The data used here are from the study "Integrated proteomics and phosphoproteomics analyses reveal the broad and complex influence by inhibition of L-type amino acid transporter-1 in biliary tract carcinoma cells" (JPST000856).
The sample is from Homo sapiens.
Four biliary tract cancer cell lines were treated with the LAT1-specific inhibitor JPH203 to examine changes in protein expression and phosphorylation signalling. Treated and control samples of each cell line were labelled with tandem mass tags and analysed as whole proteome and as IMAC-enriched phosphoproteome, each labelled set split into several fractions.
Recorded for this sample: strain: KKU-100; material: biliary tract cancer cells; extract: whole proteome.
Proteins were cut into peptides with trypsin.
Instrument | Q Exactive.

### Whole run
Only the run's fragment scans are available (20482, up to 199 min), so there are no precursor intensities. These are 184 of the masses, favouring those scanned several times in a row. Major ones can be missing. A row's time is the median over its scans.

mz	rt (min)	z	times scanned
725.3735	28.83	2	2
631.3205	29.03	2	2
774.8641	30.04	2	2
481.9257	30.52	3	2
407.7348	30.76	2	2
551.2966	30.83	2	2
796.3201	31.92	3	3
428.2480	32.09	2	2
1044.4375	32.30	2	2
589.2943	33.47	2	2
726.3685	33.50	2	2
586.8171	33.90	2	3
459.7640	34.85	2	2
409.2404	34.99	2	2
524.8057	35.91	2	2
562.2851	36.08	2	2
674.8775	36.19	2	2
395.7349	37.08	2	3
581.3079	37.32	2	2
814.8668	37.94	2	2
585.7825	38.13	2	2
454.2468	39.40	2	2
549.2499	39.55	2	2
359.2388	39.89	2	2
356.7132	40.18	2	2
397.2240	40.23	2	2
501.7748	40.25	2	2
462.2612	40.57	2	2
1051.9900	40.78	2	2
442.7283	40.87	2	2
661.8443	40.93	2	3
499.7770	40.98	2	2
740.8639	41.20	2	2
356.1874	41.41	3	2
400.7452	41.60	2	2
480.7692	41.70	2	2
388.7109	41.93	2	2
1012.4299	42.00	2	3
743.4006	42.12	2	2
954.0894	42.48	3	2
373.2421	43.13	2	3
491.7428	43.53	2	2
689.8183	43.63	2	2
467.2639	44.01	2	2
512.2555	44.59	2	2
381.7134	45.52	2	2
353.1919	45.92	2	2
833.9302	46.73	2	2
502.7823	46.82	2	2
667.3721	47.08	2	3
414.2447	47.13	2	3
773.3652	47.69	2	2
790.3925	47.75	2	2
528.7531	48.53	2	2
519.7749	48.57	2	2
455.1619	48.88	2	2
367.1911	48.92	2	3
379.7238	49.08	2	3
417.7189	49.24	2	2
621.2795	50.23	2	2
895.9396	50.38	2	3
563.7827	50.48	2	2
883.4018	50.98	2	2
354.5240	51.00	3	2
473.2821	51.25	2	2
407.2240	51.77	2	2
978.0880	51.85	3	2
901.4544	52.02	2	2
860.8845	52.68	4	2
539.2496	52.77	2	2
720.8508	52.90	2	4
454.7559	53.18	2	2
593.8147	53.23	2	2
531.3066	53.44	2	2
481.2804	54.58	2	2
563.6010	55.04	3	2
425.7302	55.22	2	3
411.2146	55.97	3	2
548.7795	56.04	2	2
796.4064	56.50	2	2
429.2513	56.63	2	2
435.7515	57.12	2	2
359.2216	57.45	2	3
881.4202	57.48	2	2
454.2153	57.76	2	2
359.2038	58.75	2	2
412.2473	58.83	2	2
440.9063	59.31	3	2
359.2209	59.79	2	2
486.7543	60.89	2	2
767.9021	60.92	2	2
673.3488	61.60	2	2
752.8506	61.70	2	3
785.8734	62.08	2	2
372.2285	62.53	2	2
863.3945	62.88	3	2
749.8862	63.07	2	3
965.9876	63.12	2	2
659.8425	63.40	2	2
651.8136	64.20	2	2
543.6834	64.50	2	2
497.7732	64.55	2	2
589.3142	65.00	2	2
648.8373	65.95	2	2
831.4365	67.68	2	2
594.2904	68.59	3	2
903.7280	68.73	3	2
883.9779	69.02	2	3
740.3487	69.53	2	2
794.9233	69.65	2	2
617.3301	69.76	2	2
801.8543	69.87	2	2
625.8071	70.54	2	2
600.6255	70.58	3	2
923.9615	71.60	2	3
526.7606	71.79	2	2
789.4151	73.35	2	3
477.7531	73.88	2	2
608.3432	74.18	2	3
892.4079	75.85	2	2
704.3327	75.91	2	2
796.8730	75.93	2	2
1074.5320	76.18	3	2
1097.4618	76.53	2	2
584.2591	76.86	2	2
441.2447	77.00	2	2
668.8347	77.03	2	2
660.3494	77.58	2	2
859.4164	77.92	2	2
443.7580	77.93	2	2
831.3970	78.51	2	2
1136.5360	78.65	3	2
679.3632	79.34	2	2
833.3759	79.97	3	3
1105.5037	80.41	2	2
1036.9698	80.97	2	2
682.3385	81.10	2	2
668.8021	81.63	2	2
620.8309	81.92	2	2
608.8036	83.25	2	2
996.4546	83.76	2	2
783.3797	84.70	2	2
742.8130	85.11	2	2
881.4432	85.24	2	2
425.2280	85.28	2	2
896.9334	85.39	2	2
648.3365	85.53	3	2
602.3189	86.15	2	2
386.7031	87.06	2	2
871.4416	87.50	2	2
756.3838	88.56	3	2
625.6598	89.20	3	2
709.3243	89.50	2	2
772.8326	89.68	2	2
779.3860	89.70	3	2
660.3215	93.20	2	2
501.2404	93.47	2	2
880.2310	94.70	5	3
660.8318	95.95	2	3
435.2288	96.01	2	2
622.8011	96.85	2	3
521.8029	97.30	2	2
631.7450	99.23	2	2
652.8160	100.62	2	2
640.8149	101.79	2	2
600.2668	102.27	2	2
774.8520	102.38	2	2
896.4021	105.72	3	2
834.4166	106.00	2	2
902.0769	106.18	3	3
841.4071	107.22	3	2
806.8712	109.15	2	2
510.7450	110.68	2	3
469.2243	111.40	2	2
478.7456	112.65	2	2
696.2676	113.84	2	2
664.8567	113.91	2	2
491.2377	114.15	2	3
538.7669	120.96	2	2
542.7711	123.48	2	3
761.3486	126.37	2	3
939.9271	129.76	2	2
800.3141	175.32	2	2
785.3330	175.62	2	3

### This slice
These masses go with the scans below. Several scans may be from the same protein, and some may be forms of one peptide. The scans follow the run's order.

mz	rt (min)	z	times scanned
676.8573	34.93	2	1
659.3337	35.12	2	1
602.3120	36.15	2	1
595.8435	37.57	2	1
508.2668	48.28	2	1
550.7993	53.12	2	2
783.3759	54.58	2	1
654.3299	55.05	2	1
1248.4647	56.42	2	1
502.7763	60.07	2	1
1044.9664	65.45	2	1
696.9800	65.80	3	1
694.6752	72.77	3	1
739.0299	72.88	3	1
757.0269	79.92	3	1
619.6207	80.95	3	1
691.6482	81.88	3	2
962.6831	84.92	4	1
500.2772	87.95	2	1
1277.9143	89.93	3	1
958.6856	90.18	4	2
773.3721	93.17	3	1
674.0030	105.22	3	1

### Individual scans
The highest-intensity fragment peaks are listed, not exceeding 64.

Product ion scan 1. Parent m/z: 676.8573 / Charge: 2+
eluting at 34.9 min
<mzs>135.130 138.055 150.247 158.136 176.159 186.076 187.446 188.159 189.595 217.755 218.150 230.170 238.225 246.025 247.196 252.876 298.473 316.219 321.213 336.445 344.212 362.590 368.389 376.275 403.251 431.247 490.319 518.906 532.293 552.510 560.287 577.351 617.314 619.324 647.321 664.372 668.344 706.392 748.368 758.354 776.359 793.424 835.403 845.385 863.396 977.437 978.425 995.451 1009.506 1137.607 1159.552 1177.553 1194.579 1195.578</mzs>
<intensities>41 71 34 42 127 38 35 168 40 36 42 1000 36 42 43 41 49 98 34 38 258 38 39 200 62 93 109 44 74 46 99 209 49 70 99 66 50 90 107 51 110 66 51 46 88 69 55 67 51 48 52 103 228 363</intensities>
What each peak is:
mz,ion
376.275,y1
490.319,y2
577.351,y3
706.392,y4
793.424,y5
1009.506,y7
344.212,b1
431.247,b2
560.287,b3
647.321,b4
776.359,b5
863.396,b6
977.437,b7
758.354,b5-H2O
845.385,b6-H2O
316.219,a1
403.251,a2
532.293,a3
619.324,a4
748.368,a5
835.403,a6
668.344,precursor-NH3++
230.170,intact tag
Putative peptide: [+229.1629]-NSESESNK[+229.1629] [0.99]

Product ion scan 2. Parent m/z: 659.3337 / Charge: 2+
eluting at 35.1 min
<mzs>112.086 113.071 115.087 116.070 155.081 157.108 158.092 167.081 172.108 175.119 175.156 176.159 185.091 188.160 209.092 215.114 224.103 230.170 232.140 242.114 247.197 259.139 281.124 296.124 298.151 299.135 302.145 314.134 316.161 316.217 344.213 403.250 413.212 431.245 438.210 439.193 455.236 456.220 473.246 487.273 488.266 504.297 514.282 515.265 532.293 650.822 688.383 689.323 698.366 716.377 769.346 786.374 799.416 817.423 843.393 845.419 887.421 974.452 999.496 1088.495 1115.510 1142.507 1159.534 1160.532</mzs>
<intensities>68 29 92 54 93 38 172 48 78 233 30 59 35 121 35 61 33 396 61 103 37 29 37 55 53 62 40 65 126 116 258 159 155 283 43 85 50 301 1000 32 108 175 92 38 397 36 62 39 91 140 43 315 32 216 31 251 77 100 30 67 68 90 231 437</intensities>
What each peak is:
mz,ion
175.119,y1
232.140,y2
473.246,y5
689.323,y7
786.374,y8
887.421,y9
974.452,y10
344.213,b1
431.245,b2
532.293,b3
716.377,b5
845.419,b6
999.496,b8
157.108,y1-H2O
158.092,y1-NH3
215.114,y2-NH3
302.145,y3-NH3
455.236,y5-H2O
456.220,y5-NH3
769.346,y8-NH3
514.282,b3-H2O
515.265,b3-NH3
698.366,b5-H2O
316.217,a1
403.250,a2
504.297,a3
688.383,a5
817.423,a6
650.822,precursor-NH3++
155.081,int(PG)
167.081,int(PS-H2O)
185.091,int(PS)
224.103,int(PGS-H2O)
242.114,int(PGS)
296.124,int(PSE-H2O)
299.135,int(PGSG)
314.134,int(PSE)
112.086,immonium R-NH3
230.170,intact tag
Putative peptide: [+229.1629]-NSTPSEPGSGR [0.99]

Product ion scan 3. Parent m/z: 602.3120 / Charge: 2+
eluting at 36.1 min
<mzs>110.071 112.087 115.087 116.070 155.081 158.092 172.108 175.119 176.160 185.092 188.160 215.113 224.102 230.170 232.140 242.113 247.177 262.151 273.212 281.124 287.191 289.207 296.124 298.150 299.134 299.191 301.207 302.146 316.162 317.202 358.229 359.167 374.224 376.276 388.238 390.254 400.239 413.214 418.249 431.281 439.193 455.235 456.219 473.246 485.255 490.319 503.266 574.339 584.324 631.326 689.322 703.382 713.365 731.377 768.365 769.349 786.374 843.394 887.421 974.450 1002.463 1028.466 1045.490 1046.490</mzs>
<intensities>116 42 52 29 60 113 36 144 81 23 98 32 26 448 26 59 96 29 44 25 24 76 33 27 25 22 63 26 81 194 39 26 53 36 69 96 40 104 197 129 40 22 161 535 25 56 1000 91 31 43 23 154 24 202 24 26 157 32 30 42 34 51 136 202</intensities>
Against scan 2, the neutral mass is about 114.04 Da lighter. The peaks in common include scan 2's y1, y2, y5, y7, y8 and y9. Moved by the same mass: scan 2's b2 to 317.202 (b1 here), b3 to 418.249 (b2 here), b6 to 731.377 (b5 here).
What each peak is:
mz,ion
175.119,y1
232.140,y2
473.246,y5
689.322,y7
786.374,y8
887.421,y9
317.202,b1
418.249,b2
731.377,b5
158.092,y1-NH3
215.113,y2-NH3
302.146,y3-NH3
359.167,y4-NH3
455.235,y5-H2O
456.219,y5-NH3
768.365,y8-H2O
769.349,y8-NH3
400.239,b2-H2O
584.324,b4-H2O
713.365,b5-H2O
289.207,a1
390.254,a2
703.382,a5
224.102,int(PGS-H2O)
242.113,int(PGS)
299.134,int(PGSG)
112.087,immonium R-NH3
230.170,intact tag
Putative peptide: [+229.1629]-STPSEPGSGR [0.99]

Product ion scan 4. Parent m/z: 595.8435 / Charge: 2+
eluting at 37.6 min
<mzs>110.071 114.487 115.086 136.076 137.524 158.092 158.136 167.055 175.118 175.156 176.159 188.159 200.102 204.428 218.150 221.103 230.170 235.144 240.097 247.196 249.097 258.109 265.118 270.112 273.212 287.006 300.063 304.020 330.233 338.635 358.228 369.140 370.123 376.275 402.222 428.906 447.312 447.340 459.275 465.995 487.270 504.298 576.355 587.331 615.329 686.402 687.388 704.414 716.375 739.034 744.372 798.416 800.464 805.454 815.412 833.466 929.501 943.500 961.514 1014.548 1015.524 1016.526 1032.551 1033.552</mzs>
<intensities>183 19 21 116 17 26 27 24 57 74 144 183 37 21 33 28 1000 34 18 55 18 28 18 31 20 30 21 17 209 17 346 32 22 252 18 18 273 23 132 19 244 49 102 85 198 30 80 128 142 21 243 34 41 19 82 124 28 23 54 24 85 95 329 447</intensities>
What each peak is: nothing assigned
Putative peptide: no reliable match

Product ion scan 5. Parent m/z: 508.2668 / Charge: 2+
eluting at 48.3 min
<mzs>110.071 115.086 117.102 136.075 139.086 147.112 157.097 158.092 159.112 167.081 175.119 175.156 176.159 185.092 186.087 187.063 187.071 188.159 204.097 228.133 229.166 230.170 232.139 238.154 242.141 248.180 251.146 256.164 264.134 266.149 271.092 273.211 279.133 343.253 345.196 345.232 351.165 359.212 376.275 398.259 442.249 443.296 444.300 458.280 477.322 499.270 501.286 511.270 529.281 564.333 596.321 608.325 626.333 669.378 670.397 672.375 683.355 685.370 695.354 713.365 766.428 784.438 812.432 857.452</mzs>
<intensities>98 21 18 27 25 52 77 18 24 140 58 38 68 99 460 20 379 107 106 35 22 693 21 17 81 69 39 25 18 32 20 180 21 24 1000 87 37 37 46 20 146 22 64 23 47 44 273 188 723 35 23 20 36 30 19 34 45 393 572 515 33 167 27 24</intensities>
What each peak is:
mz,ion
204.097,y2
345.196,b1
442.249,b2
529.281,b3
626.333,b4
713.365,b5
812.432,b6
186.087,y2-H2O
187.071,y2-NH3
511.270,b3-H2O
608.325,b4-H2O
695.354,b5-H2O
501.286,a3
685.370,a5
784.438,a6
157.097,int(PS-CO)
167.081,int(PS-H2O)
185.092,int(PS)
228.133,int(VQ)
230.170,intact tag
Putative peptide: [+229.1629]-DPSPSVQG [0.99]

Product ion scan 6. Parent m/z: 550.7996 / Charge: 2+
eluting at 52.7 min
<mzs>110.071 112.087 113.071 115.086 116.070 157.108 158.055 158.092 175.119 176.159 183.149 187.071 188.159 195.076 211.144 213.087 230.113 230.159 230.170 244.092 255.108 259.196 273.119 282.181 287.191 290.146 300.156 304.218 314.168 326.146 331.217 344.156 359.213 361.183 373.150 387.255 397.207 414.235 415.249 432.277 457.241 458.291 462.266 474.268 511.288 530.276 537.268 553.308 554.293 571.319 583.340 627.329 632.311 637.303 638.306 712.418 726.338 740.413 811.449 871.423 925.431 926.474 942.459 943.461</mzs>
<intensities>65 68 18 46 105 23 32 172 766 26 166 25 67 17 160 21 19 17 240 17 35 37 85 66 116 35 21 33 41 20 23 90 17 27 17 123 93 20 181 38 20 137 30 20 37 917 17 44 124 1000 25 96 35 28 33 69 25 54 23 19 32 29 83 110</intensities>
What each peak is:
mz,ion
175.119,y1
290.146,y2
361.183,y3
474.268,y4
571.319,y5
287.191,b1
415.249,b2
530.276,b3
627.329,b4
740.413,b5
811.449,b6
926.474,b7
157.108,y1-H2O
158.092,y1-NH3
273.119,y2-NH3
344.156,y3-NH3
457.241,y4-NH3
553.308,y5-H2O
554.293,y5-NH3
259.196,a1
387.255,a2
712.418,a5
183.149,int(PL-CO)
187.071,int(AD)
211.144,int(PL)
213.087,int(DP)
244.092,int(QD)
282.181,int(PLA)
300.156,int(LAD)
397.207,int(DPLA)
112.087,immonium R-NH3
230.170,intact tag
Putative peptide: [+229.1629]-GQDPLADR [0.99]

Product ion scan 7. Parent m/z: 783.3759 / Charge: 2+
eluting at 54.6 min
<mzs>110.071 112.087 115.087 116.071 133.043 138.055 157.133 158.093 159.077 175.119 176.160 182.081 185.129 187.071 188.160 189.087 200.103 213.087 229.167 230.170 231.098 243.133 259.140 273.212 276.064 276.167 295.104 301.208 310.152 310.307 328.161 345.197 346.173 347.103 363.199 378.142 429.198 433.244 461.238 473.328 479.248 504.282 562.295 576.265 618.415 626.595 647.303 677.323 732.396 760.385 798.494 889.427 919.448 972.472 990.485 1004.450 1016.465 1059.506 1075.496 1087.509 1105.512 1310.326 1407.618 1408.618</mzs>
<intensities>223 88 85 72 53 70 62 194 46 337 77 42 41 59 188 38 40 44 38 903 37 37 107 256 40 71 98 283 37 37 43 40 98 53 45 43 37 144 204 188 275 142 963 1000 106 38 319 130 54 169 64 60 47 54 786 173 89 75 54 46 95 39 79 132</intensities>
What each peak is:
mz,ion
175.119,y1
276.167,y2
363.199,y3
562.295,y5
677.323,y6
919.448,y8
990.485,y9
1105.512,y10
301.208,b1
461.238,b2
576.265,b3
647.303,b4
760.385,b5
889.427,b6
1004.450,b7
1075.496,b8
158.093,y1-NH3
259.140,y2-NH3
346.173,y3-NH3
972.472,y9-H2O
1087.509,y10-H2O
273.212,a1
433.244,a2
732.396,a5
157.133,int(AI-CO)
159.077,int(N[+0.9840]A-CO)
185.129,int(AI)
187.071,int(N[+0.9840]A)
189.087,int(ST)
200.103,int(AQ)
243.133,int(IE)
276.064,int(C[+57.0215]N[+0.9840])
347.103,int(C[+57.0215]N[+0.9840]A)
429.198,int(N[+0.9840]AIE)
112.087,immonium R-NH3
133.043,immonium C(cam)
230.170,intact tag
Putative peptide: [+229.1629]-AC[+57.0215]N[+0.9840]AIEDAQSTR [0.99]

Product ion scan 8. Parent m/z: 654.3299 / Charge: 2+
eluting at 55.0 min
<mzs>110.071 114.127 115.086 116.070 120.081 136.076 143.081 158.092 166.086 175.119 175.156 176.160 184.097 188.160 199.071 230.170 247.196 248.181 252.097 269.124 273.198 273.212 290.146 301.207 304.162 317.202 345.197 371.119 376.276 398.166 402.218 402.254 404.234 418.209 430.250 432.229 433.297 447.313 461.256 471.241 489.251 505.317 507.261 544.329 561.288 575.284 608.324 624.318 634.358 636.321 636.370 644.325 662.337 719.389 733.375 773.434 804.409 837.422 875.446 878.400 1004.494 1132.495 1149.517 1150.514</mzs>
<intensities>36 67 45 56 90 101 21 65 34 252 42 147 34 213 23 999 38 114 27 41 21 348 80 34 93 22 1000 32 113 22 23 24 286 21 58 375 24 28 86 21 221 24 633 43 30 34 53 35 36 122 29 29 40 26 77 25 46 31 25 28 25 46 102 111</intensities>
What each peak is:
mz,ion
175.119,y1
304.162,y2
575.284,y5
878.400,y8
301.207,b1
430.250,b2
561.288,b3
662.337,b4
733.375,b5
804.409,b6
875.446,b7
1004.494,b8
158.092,y1-NH3
644.325,b4-H2O
273.212,a1
402.254,a2
230.170,intact tag
Putative peptide: [+229.1629]-AEMTAAAEER [0.99]

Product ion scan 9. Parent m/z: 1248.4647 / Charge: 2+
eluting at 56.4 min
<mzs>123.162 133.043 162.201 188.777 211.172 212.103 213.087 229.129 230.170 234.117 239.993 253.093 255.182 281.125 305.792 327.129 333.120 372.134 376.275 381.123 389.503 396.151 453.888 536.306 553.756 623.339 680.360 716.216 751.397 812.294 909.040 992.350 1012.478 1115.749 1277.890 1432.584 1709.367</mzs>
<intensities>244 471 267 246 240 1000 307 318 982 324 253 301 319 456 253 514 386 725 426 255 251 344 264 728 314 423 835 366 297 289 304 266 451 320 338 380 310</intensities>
What each peak is:
mz,ion
376.275,y1
536.306,y2
623.339,y3
680.360,y4
751.397,y5
1012.478,y7
327.129,int(DPN)
333.120,int(TC[+57.0215]A)
372.134,int(PNC[+57.0215])
133.043,immonium C(cam)
230.170,intact tag
Putative peptide: [+42.0106]-M[+15.9949]DPNC[+57.0215]SC[+57.0215]AAGDSC[+57.0215]TC[+57.0215]AGSC[+57.0215]K[+229.1629] [0.90]

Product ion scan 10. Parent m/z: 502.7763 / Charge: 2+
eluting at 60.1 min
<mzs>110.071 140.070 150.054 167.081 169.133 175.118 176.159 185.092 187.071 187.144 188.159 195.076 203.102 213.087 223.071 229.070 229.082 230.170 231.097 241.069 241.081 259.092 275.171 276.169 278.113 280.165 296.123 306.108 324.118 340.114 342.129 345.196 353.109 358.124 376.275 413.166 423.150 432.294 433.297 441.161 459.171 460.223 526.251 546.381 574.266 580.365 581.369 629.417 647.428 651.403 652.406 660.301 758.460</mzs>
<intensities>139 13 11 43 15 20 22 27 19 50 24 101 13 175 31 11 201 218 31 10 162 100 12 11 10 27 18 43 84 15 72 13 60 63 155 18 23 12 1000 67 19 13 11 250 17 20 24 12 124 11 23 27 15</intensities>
What each peak is:
mz,ion
376.275,y1
433.297,y2
546.381,y3
647.428,y4
229.082,b2
358.124,b3
459.171,b4
629.417,y4-H2O
758.460,y5-H2O
340.114,b3-H2O
441.161,b4-H2O
203.102,int(ET-CO)
213.087,int(ET-H2O)
231.097,int(ET)
241.081,int(EE-H2O)
259.092,int(EE)
230.170,intact tag
Putative peptide: [+42.0106]-GEETIGK[+229.1629] [0.99]

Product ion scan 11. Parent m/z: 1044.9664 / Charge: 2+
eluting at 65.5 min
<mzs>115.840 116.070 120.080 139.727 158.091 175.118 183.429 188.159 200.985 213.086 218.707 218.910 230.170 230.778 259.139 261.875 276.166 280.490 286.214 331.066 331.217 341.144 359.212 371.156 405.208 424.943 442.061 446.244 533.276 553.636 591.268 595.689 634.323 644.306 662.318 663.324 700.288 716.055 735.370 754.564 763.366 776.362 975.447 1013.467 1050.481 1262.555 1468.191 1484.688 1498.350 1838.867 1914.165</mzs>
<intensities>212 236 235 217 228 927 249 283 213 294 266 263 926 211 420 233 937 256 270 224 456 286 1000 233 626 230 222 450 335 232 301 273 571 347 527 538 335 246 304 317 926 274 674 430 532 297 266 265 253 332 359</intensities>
What each peak is:
mz,ion
175.118,y1
276.166,y2
405.208,y3
591.268,y5
359.212,b1
446.244,b2
533.276,b3
662.318,b4
763.366,b5
975.447,b7
158.091,y1-NH3
259.139,y2-NH3
1050.481,y9-CH4SO
1262.555,y11-CH4SO
644.306,b4-H2O
331.217,a1
634.323,a4
735.370,a5
213.086,int(PD)
341.144,int(PDQ)
120.080,immonium F
230.170,intact tag
Putative peptide: [+229.1629]-ESSETPDQFM[+15.9949]TADETR [0.99]

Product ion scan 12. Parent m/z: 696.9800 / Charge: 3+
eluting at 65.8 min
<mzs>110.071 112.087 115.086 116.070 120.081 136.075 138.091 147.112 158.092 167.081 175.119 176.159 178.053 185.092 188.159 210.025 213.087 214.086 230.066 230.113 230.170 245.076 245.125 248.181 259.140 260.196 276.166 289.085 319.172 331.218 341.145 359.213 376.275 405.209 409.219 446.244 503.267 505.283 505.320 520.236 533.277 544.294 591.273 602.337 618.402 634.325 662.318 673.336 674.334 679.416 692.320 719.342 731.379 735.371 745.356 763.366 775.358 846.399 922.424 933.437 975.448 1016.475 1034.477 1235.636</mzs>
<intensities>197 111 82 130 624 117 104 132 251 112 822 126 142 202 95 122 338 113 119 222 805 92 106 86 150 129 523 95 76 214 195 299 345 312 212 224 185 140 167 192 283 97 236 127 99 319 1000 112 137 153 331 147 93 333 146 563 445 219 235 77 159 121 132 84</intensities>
The same neutral mass as scan 11, in a different charge state and at about the same time. Recurring here: that scan's b3, b4, b5, b7, y1, y2, y3 and y5.
What each peak is:
mz,ion
175.119,y1
276.166,y2
405.209,y3
520.236,y4
591.273,y5
692.320,y6
359.213,b1
446.244,b2
533.277,b3
662.318,b4
763.366,b5
975.448,b7
158.092,y1-NH3
259.140,y2-NH3
775.358,y7-CH4SO
922.424,y8-CH4SO
745.356,b5-H2O
331.218,a1
505.283,a3
634.325,a4
735.371,a5
185.092,int(PD-CO)
213.087,int(PD)
245.076,int(DE)
341.145,int(PDQ)
112.087,immonium R-NH3
120.081,immonium F
230.170,intact tag
Putative peptide: [+229.1629]-ESSETPDQFM[+15.9949]TADETR [0.99]

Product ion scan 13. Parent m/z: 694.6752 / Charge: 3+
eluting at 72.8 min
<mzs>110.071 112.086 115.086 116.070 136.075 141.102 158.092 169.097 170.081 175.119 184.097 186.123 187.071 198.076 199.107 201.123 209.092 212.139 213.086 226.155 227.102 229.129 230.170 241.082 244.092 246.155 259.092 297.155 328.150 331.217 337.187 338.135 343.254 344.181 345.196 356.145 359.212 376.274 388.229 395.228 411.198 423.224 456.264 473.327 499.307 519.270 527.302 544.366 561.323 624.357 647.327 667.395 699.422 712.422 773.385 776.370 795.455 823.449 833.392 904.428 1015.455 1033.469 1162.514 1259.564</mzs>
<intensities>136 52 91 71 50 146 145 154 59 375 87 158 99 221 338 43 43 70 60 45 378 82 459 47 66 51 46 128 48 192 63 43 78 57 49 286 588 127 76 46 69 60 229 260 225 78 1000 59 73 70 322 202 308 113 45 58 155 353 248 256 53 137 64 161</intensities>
What each peak is:
mz,ion
175.119,y1
246.155,y2
388.229,y4
519.270,y5
647.327,y7
776.370,y8
833.392,y9
904.428,y10
1033.469,y11
1162.514,y12
1259.564,y13
359.212,b1
456.264,b2
527.302,b3
624.357,b4
823.449,b6
158.092,y1-NH3
229.129,y2-NH3
1015.455,y11-H2O
331.217,a1
499.307,a3
795.455,a6
141.102,int(PA-CO)
169.097,int(PA)
187.071,int(GE)
199.107,int(PE-CO)
209.092,int(PE-H2O)
227.102,int(PE)
241.082,int(EE-H2O)
244.092,int(GEG)
259.092,int(EE)
297.155,int(PAQ)
337.187,int(PAPA)
338.135,int(PEE-H2O)
356.145,int(PEE)
112.086,immonium R-NH3
230.170,intact tag
Putative peptide: [+229.1629]-EPAPAQPEEAGEGAMAAAR [0.99]

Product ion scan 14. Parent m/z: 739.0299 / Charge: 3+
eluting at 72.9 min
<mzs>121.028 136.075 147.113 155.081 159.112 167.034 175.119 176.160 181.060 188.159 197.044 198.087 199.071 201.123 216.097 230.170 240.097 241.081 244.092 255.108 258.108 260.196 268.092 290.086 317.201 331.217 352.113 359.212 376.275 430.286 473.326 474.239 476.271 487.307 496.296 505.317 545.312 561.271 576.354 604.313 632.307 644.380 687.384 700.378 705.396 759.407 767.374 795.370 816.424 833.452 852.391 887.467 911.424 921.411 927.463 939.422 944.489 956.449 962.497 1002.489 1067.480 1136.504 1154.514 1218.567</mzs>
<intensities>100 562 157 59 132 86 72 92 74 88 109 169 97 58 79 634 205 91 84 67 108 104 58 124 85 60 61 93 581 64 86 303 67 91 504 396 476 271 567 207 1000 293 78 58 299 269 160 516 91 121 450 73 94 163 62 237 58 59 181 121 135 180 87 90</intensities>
What each peak is:
mz,ion
376.275,y1
505.317,y2
576.354,y3
705.396,y4
833.452,y5
962.497,y6
359.212,b1
474.239,b2
561.271,b3
632.307,b4
795.370,b5
852.391,b6
939.422,b7
1067.480,b8
1154.514,b9
487.307,y2-H2O
687.384,y4-H2O
816.424,y5-NH3
944.489,y6-H2O
921.411,b7-H2O
1136.504,b9-H2O
331.217,a1
604.313,a4
767.374,a5
911.424,a7
198.087,int(SQ-H2O)
216.097,int(SQ)
240.097,int(EQ-H2O)
258.108,int(EQ)
136.075,immonium Y
230.170,intact tag
Putative peptide: [+229.1629]-EDSAYGSQSVEQEAEK[+229.1629] [0.99]

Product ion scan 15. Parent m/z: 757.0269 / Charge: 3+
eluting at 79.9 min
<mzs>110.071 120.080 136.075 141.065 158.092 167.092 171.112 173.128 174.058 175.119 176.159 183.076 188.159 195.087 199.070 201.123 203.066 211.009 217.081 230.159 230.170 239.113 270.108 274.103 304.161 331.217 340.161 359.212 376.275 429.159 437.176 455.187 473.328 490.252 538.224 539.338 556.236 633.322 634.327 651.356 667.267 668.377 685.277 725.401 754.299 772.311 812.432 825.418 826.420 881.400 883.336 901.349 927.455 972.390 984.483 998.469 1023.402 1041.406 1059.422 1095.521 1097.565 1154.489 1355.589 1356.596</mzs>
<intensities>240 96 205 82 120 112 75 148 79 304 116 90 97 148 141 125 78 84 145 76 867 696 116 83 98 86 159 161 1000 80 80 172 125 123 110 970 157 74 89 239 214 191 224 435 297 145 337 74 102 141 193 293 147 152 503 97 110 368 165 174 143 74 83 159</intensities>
What each peak is:
mz,ion
376.275,y1
539.338,y2
668.377,y3
725.401,y4
812.432,y5
927.455,y6
984.483,y7
1097.565,y8
239.113,b2
340.161,b3
455.187,b4
556.236,b5
685.277,b6
772.311,b7
901.349,b8
972.390,b9
1059.422,b10
651.356,y3-NH3
437.176,b4-H2O
538.224,b5-H2O
667.267,b6-H2O
754.299,b7-H2O
883.336,b8-H2O
1041.406,b10-H2O
1154.489,b11-H2O
171.112,int(LG)
173.128,int(SI-CO)
199.070,int(TD-H2O)
201.123,int(SI)
203.066,int(DS)
217.081,int(TD)
274.103,int(SGE)
110.071,immonium H
136.075,immonium Y
230.170,intact tag
Putative peptide: THTDTESEASILGDSGEYK[+229.1629] [0.99]

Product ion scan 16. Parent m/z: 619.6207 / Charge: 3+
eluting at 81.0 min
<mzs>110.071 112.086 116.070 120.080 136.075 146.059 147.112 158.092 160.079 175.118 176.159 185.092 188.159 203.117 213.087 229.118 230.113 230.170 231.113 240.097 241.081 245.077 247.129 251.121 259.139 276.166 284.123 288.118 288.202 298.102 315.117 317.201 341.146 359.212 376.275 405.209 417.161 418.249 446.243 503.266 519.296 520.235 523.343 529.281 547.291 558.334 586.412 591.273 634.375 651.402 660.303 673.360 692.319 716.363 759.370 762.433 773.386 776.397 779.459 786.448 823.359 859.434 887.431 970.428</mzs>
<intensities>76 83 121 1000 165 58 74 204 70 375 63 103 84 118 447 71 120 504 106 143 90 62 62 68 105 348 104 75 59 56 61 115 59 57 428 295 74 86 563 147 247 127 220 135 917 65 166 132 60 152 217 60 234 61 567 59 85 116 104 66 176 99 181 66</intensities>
Against scan 12, the neutral mass is about 232.08 Da lighter. Shared peaks include that scan's y1, y2, y3, y4, y5 and y6.
What each peak is:
mz,ion
175.118,y1
276.166,y2
405.209,y3
520.235,y4
591.273,y5
692.319,y6
823.359,y7
970.428,y8
317.201,b1
446.243,b2
547.291,b3
759.370,b5
887.431,b6
158.092,y1-NH3
259.139,y2-NH3
529.281,b3-H2O
418.249,a2
519.296,a3
859.434,a6
185.092,int(PD-CO)
213.087,int(PD)
245.077,int(DE)
288.118,int(TAD)
341.146,int(PDQ)
417.161,int(TADE)
112.086,immonium R-NH3
120.080,immonium F
230.170,intact tag
Putative peptide: [+229.1629]-SETPDQFMTADETR [0.99]

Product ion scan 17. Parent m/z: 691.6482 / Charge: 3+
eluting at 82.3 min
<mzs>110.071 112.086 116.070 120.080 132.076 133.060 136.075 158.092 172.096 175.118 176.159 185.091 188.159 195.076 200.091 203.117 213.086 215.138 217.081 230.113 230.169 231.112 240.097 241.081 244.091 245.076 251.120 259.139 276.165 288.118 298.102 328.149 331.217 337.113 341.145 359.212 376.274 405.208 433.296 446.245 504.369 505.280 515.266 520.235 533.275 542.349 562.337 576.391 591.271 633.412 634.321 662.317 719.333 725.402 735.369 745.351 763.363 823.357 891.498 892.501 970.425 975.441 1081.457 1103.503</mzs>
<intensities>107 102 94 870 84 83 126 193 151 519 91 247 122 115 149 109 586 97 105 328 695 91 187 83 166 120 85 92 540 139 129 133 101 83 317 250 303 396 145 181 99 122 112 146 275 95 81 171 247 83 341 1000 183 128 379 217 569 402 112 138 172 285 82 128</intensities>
Compared with scan 12, this peptide measures about 16.00 Da lighter. The peaks in common include that scan's b4, b5, b7, y1, y2, y3, y4 and y5.
What each peak is:
mz,ion
175.118,y1
276.165,y2
405.208,y3
520.235,y4
591.271,y5
823.357,y7
970.425,y8
359.212,b1
446.245,b2
533.275,b3
662.317,b4
763.363,b5
975.441,b7
1103.503,b8
158.092,y1-NH3
259.139,y2-NH3
1081.457,y9-NH3
515.266,b3-H2O
745.351,b5-H2O
331.217,a1
505.280,a3
634.321,a4
735.369,a5
185.091,int(PD-CO)
213.086,int(PD)
217.081,int(SE)
244.091,int(DQ)
245.076,int(DE)
288.118,int(TAD)
328.149,int(ETP)
341.145,int(PDQ)
112.086,immonium R-NH3
120.080,immonium F
230.169,intact tag
Putative peptide: [+229.1629]-ESSETPDQFMTADETR [0.99]

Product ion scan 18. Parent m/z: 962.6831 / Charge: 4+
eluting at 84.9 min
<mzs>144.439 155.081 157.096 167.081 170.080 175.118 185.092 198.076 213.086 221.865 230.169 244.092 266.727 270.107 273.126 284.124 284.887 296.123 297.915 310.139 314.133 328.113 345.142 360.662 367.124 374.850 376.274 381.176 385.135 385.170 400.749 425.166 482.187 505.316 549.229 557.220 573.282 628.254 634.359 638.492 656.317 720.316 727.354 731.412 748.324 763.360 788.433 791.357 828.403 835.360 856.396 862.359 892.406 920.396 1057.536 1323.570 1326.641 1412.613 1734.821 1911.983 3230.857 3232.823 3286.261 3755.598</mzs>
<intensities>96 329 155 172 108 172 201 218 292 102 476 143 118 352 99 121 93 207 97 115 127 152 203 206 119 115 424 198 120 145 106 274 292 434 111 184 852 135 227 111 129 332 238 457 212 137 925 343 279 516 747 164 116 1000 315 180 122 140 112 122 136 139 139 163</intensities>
What each peak is:
mz,ion
376.274,y1
505.316,y2
634.359,y3
731.412,y4
788.433,y5
1057.536,y8
1326.641,y11
573.282,b5
720.316,b6
791.357,b7
920.396,b8
656.317,b6-CH4SO
727.354,b7-CH4SO
856.396,b8-CH4SO
1412.613,b14-CH4SO
763.360,a7
892.406,a8
244.092,int(AGD)
270.107,int(DGP)
284.124,int(DAP)
296.123,int(EPS-H2O)
310.139,int(PPD)
314.133,int(EPS)
328.113,int(PDD)
345.142,int(SEAG)
381.176,int(DAPP)
385.135,int(PDDG)
385.170,int(AEPS)
425.166,int(PPDD)
482.187,int(PPDDG)
557.220,int(PSEAGD)
230.169,intact tag
Putative peptide: [+229.1629]-GGGGDM[+15.9949]AEPSEAGDAPPDDGPPGELGPDGPDGPEEK[+229.1629] [0.90]

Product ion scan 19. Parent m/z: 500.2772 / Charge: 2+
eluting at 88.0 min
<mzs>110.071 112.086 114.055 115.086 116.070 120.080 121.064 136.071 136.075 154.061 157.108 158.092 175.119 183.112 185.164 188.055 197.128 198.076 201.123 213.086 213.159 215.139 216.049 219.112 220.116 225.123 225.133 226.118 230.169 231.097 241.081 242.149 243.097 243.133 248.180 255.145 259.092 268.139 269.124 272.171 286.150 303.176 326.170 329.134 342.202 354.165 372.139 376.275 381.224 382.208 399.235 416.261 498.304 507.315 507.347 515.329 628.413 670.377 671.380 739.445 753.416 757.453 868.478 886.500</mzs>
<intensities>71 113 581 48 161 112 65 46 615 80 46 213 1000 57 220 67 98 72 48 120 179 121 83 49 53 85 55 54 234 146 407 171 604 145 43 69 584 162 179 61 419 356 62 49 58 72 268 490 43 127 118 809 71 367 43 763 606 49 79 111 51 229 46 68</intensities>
What each peak is: nothing assigned
Putative peptide: none found

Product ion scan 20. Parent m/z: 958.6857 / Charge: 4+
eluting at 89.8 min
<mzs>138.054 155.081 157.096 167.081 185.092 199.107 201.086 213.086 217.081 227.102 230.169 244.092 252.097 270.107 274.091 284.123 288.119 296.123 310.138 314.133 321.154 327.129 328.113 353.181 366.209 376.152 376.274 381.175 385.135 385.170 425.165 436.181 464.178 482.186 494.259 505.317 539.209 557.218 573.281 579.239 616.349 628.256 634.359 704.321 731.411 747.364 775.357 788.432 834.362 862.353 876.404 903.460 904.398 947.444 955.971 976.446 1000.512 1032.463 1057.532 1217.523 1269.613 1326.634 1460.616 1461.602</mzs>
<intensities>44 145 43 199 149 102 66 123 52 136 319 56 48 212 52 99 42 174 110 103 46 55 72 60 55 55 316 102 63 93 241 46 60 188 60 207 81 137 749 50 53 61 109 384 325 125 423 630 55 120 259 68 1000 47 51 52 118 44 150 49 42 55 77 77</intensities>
Against scan 18, this peptide measures about 15.99 Da lighter. Shared peaks include that scan's b5, y1, y2, y3, y4, y5, y8 and y11. Shifted by that mass: scan 18's b6 to 704.321, b7 to 775.357, b8 to 904.398.
What each peak is:
mz,ion
376.274,y1
505.317,y2
634.359,y3
731.411,y4
366.209,y4++
788.432,y5
903.460,y6
1000.512,y7
1057.532,y8
1269.613,y10
1326.634,y11
573.281,b5
704.321,b6
775.357,b7
904.398,b8
1217.523,b11
1460.616,b14
616.349,y3-H2O
747.364,a7
876.404,a8
155.081,int(GP)
157.096,int(PS-CO)
167.081,int(PS-H2O)
185.092,int(PS)
199.107,int(EP-CO)
201.086,int(AE)
213.086,int(PD)
217.081,int(SE)
227.102,int(EP)
244.092,int(AGD)
270.107,int(DGP)
284.123,int(DAP)
288.119,int(SEA)
296.123,int(EPS-H2O)
310.138,int(PPD)
314.133,int(EPS)
327.129,int(GPDG)
328.113,int(PDD)
381.175,int(DAPP)
385.135,int(PDDG)
385.170,int(AEPS)
425.165,int(PPDD)
482.186,int(PPDDG)
494.259,int(PPGEL)
539.209,int(PDGPDG)
557.218,int(PSEAGD)
579.239,int(PPDDGP)
230.169,intact tag
Putative peptide: [+229.1629]-GGGGDMAEPSEAGDAPPDDGPPGELGPDGPDGPEEK[+229.1629] [0.90]

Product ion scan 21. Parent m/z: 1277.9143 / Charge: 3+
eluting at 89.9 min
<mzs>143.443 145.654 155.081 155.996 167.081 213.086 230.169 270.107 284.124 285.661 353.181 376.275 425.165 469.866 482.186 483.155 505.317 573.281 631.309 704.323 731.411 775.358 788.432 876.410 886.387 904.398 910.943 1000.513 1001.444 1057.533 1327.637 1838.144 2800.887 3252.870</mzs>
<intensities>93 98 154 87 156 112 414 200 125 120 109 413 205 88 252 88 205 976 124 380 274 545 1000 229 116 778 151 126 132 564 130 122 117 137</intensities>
Same neutral mass as scan 20, in a different charge state and at about the same time. The peaks in common include scan 20's b7, b8, y1, y2, y4, y5, y7 and y8.
What each peak is:
mz,ion
376.275,y1
505.317,y2
731.411,y4
788.432,y5
1000.513,y7
1057.533,y8
573.281,b5
704.323,b6
775.358,b7
904.398,b8
1001.444,b9
886.387,b8-H2O
876.410,a8
155.081,int(GP)
213.086,int(PD)
270.107,int(DGP)
284.124,int(DAP)
425.165,int(PPDD)
482.186,int(PPDDG)
230.169,intact tag
Putative peptide: [+229.1629]-GGGGDMAEPSEAGDAPPDDGPPGELGPDGPDGPEEK[+229.1629] [0.90]

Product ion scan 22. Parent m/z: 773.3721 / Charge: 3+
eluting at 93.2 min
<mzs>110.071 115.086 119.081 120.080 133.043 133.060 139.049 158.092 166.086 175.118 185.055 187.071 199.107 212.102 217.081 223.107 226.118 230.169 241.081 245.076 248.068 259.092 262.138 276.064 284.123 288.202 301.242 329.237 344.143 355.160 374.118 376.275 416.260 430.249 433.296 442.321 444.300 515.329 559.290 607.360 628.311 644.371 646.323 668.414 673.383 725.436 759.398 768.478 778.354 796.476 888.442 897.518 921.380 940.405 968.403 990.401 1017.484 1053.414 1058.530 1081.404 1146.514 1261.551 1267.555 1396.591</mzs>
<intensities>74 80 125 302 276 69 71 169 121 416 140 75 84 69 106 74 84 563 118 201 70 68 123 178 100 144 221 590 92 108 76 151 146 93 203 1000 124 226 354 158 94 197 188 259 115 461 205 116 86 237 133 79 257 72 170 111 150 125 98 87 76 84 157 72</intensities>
What each peak is:
mz,ion
175.118,y1
288.202,y2
416.260,y3
515.329,y4
644.371,y5
759.398,y6
888.442,y7
1017.484,y8
1146.514,y9
1261.551,y10
329.237,b1
442.321,b2
668.414,b4
725.436,b5
796.476,b6
897.518,b7
158.092,y1-NH3
301.242,a1
768.478,a6
187.071,int(EG)
217.081,int(DE-CO)
241.081,int(EE-H2O)
245.076,int(DE)
248.068,int(C[+57.0215]D-CO)
259.092,int(EE)
276.064,int(C[+57.0215]D)
284.123,int(PEG)
344.143,int(DEV)
355.160,int(PEGA)
374.118,int(DEE)
133.043,immonium C(cam)
230.169,intact tag
Putative peptide: [+229.1629]-VLPEGATC[+57.0215]DEEEDEVQLR [0.99]

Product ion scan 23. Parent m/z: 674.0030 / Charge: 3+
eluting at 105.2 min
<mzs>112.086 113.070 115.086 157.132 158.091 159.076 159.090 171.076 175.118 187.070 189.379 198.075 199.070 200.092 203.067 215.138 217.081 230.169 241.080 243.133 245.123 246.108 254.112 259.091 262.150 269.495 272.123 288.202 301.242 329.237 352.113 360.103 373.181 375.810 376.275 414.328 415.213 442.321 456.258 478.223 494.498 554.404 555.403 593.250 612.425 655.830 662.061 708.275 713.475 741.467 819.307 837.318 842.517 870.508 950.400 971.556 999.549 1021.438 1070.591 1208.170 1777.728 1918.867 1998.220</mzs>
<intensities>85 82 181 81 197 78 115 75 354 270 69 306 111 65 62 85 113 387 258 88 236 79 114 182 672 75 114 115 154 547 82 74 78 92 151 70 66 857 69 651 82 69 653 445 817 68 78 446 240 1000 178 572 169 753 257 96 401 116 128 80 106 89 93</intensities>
What each peak is:
mz,ion
175.118,y1
262.150,y2
478.223,y4
593.250,y5
708.275,y6
837.318,y7
950.400,y8
1021.438,y9
329.237,b1
442.321,b2
555.403,b3
612.425,b4
741.467,b5
870.508,b6
999.549,b7
1070.591,b8
158.091,y1-NH3
245.123,y2-NH3
373.181,y3-H2O
819.307,y7-H2O
301.242,a1
414.328,a2
713.475,a5
842.517,a6
971.556,a7
159.076,int(GE-CO)
187.070,int(GE)
199.070,int(SE-H2O)
203.067,int(DS)
215.138,int(LE-CO)
217.081,int(SE)
241.080,int(EE-H2O)
243.133,int(LE)
259.091,int(EE)
360.103,int(EDD)
112.086,immonium R-NH3
230.169,intact tag
Putative peptide: [+229.1629]-VLLGEEEALEDDSESR [0.99]

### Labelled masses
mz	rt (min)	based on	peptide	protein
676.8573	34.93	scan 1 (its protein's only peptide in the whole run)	[+229.1629]-NSESESNK[+229.1629]	NUP50 (rests on one peptide)
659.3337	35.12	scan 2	[+229.1629]-NSTPSEPGSGR	HDGF
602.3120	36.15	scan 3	[+229.1629]-STPSEPGSGR	HDGF
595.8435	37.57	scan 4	unlabelled	-
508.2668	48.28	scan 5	[+229.1629]-DPSPSVQG	CLUH
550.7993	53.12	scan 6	[+229.1629]-GQDPLADR	MVP
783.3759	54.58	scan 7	[+229.1629]-AC[+57.0215]N[+0.9840]AIEDAQSTR	VPS13C
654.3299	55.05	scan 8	[+229.1629]-AEMTAAAEER	CEP290
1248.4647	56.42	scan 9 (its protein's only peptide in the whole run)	[+42.0106]-M[+15.9949]DPNC[+57.0215]SC[+57.0215]AAGDSC[+57.0215]TC[+57.0215]AGSC[+57.0215]K[+229.1629]	MT2A (rests on one peptide)
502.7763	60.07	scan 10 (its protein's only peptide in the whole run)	[+42.0106]-GEETIGK[+229.1629]	SH3KBP1 (rests on one peptide)
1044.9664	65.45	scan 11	[+229.1629]-ESSETPDQFM[+15.9949]TADETR	CD44
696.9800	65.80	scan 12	[+229.1629]-ESSETPDQFM[+15.9949]TADETR	CD44
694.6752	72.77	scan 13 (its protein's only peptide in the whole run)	[+229.1629]-EPAPAQPEEAGEGAMAAAR	EID2 (rests on one peptide)
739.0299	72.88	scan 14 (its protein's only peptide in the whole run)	[+229.1629]-EDSAYGSQSVEQEAEK[+229.1629]	NFKB2 (or a close relative) (rests on one peptide)
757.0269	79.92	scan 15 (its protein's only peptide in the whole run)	THTDTESEASILGDSGEYK[+229.1629]	PTRH2 (rests on one peptide)
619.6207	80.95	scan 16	[+229.1629]-SETPDQFMTADETR	CD44
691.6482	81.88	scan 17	[+229.1629]-ESSETPDQFMTADETR	CD44
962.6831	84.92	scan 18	[+229.1629]-GGGGDM[+15.9949]AEPSEAGDAPPDDGPPGELGPDGPDGPEEK[+229.1629]	SNRNP70
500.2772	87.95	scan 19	unlabelled	-
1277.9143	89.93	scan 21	[+229.1629]-GGGGDMAEPSEAGDAPPDDGPPGELGPDGPDGPEEK[+229.1629]	SNRNP70
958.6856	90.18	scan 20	[+229.1629]-GGGGDMAEPSEAGDAPPDDGPPGELGPDGPDGPEEK[+229.1629]	SNRNP70
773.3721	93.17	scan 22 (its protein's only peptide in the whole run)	[+229.1629]-VLPEGATC[+57.0215]DEEEDEVQLR	KMT2B (rests on one peptide)
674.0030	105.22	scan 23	[+229.1629]-VLLGEEEALEDDSESR	HTT

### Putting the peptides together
- Scans 2 and 3: 2 peptides of Hepatoma-derived growth factor (HDGF, P51858). These scans cover residues 198-208 of its 240 residues.
- Scans 11, 12, 16 and 17: 2 peptides of CD44 antigen (CD44, P16070). These scans cover residues 716-731 of its 742 residues.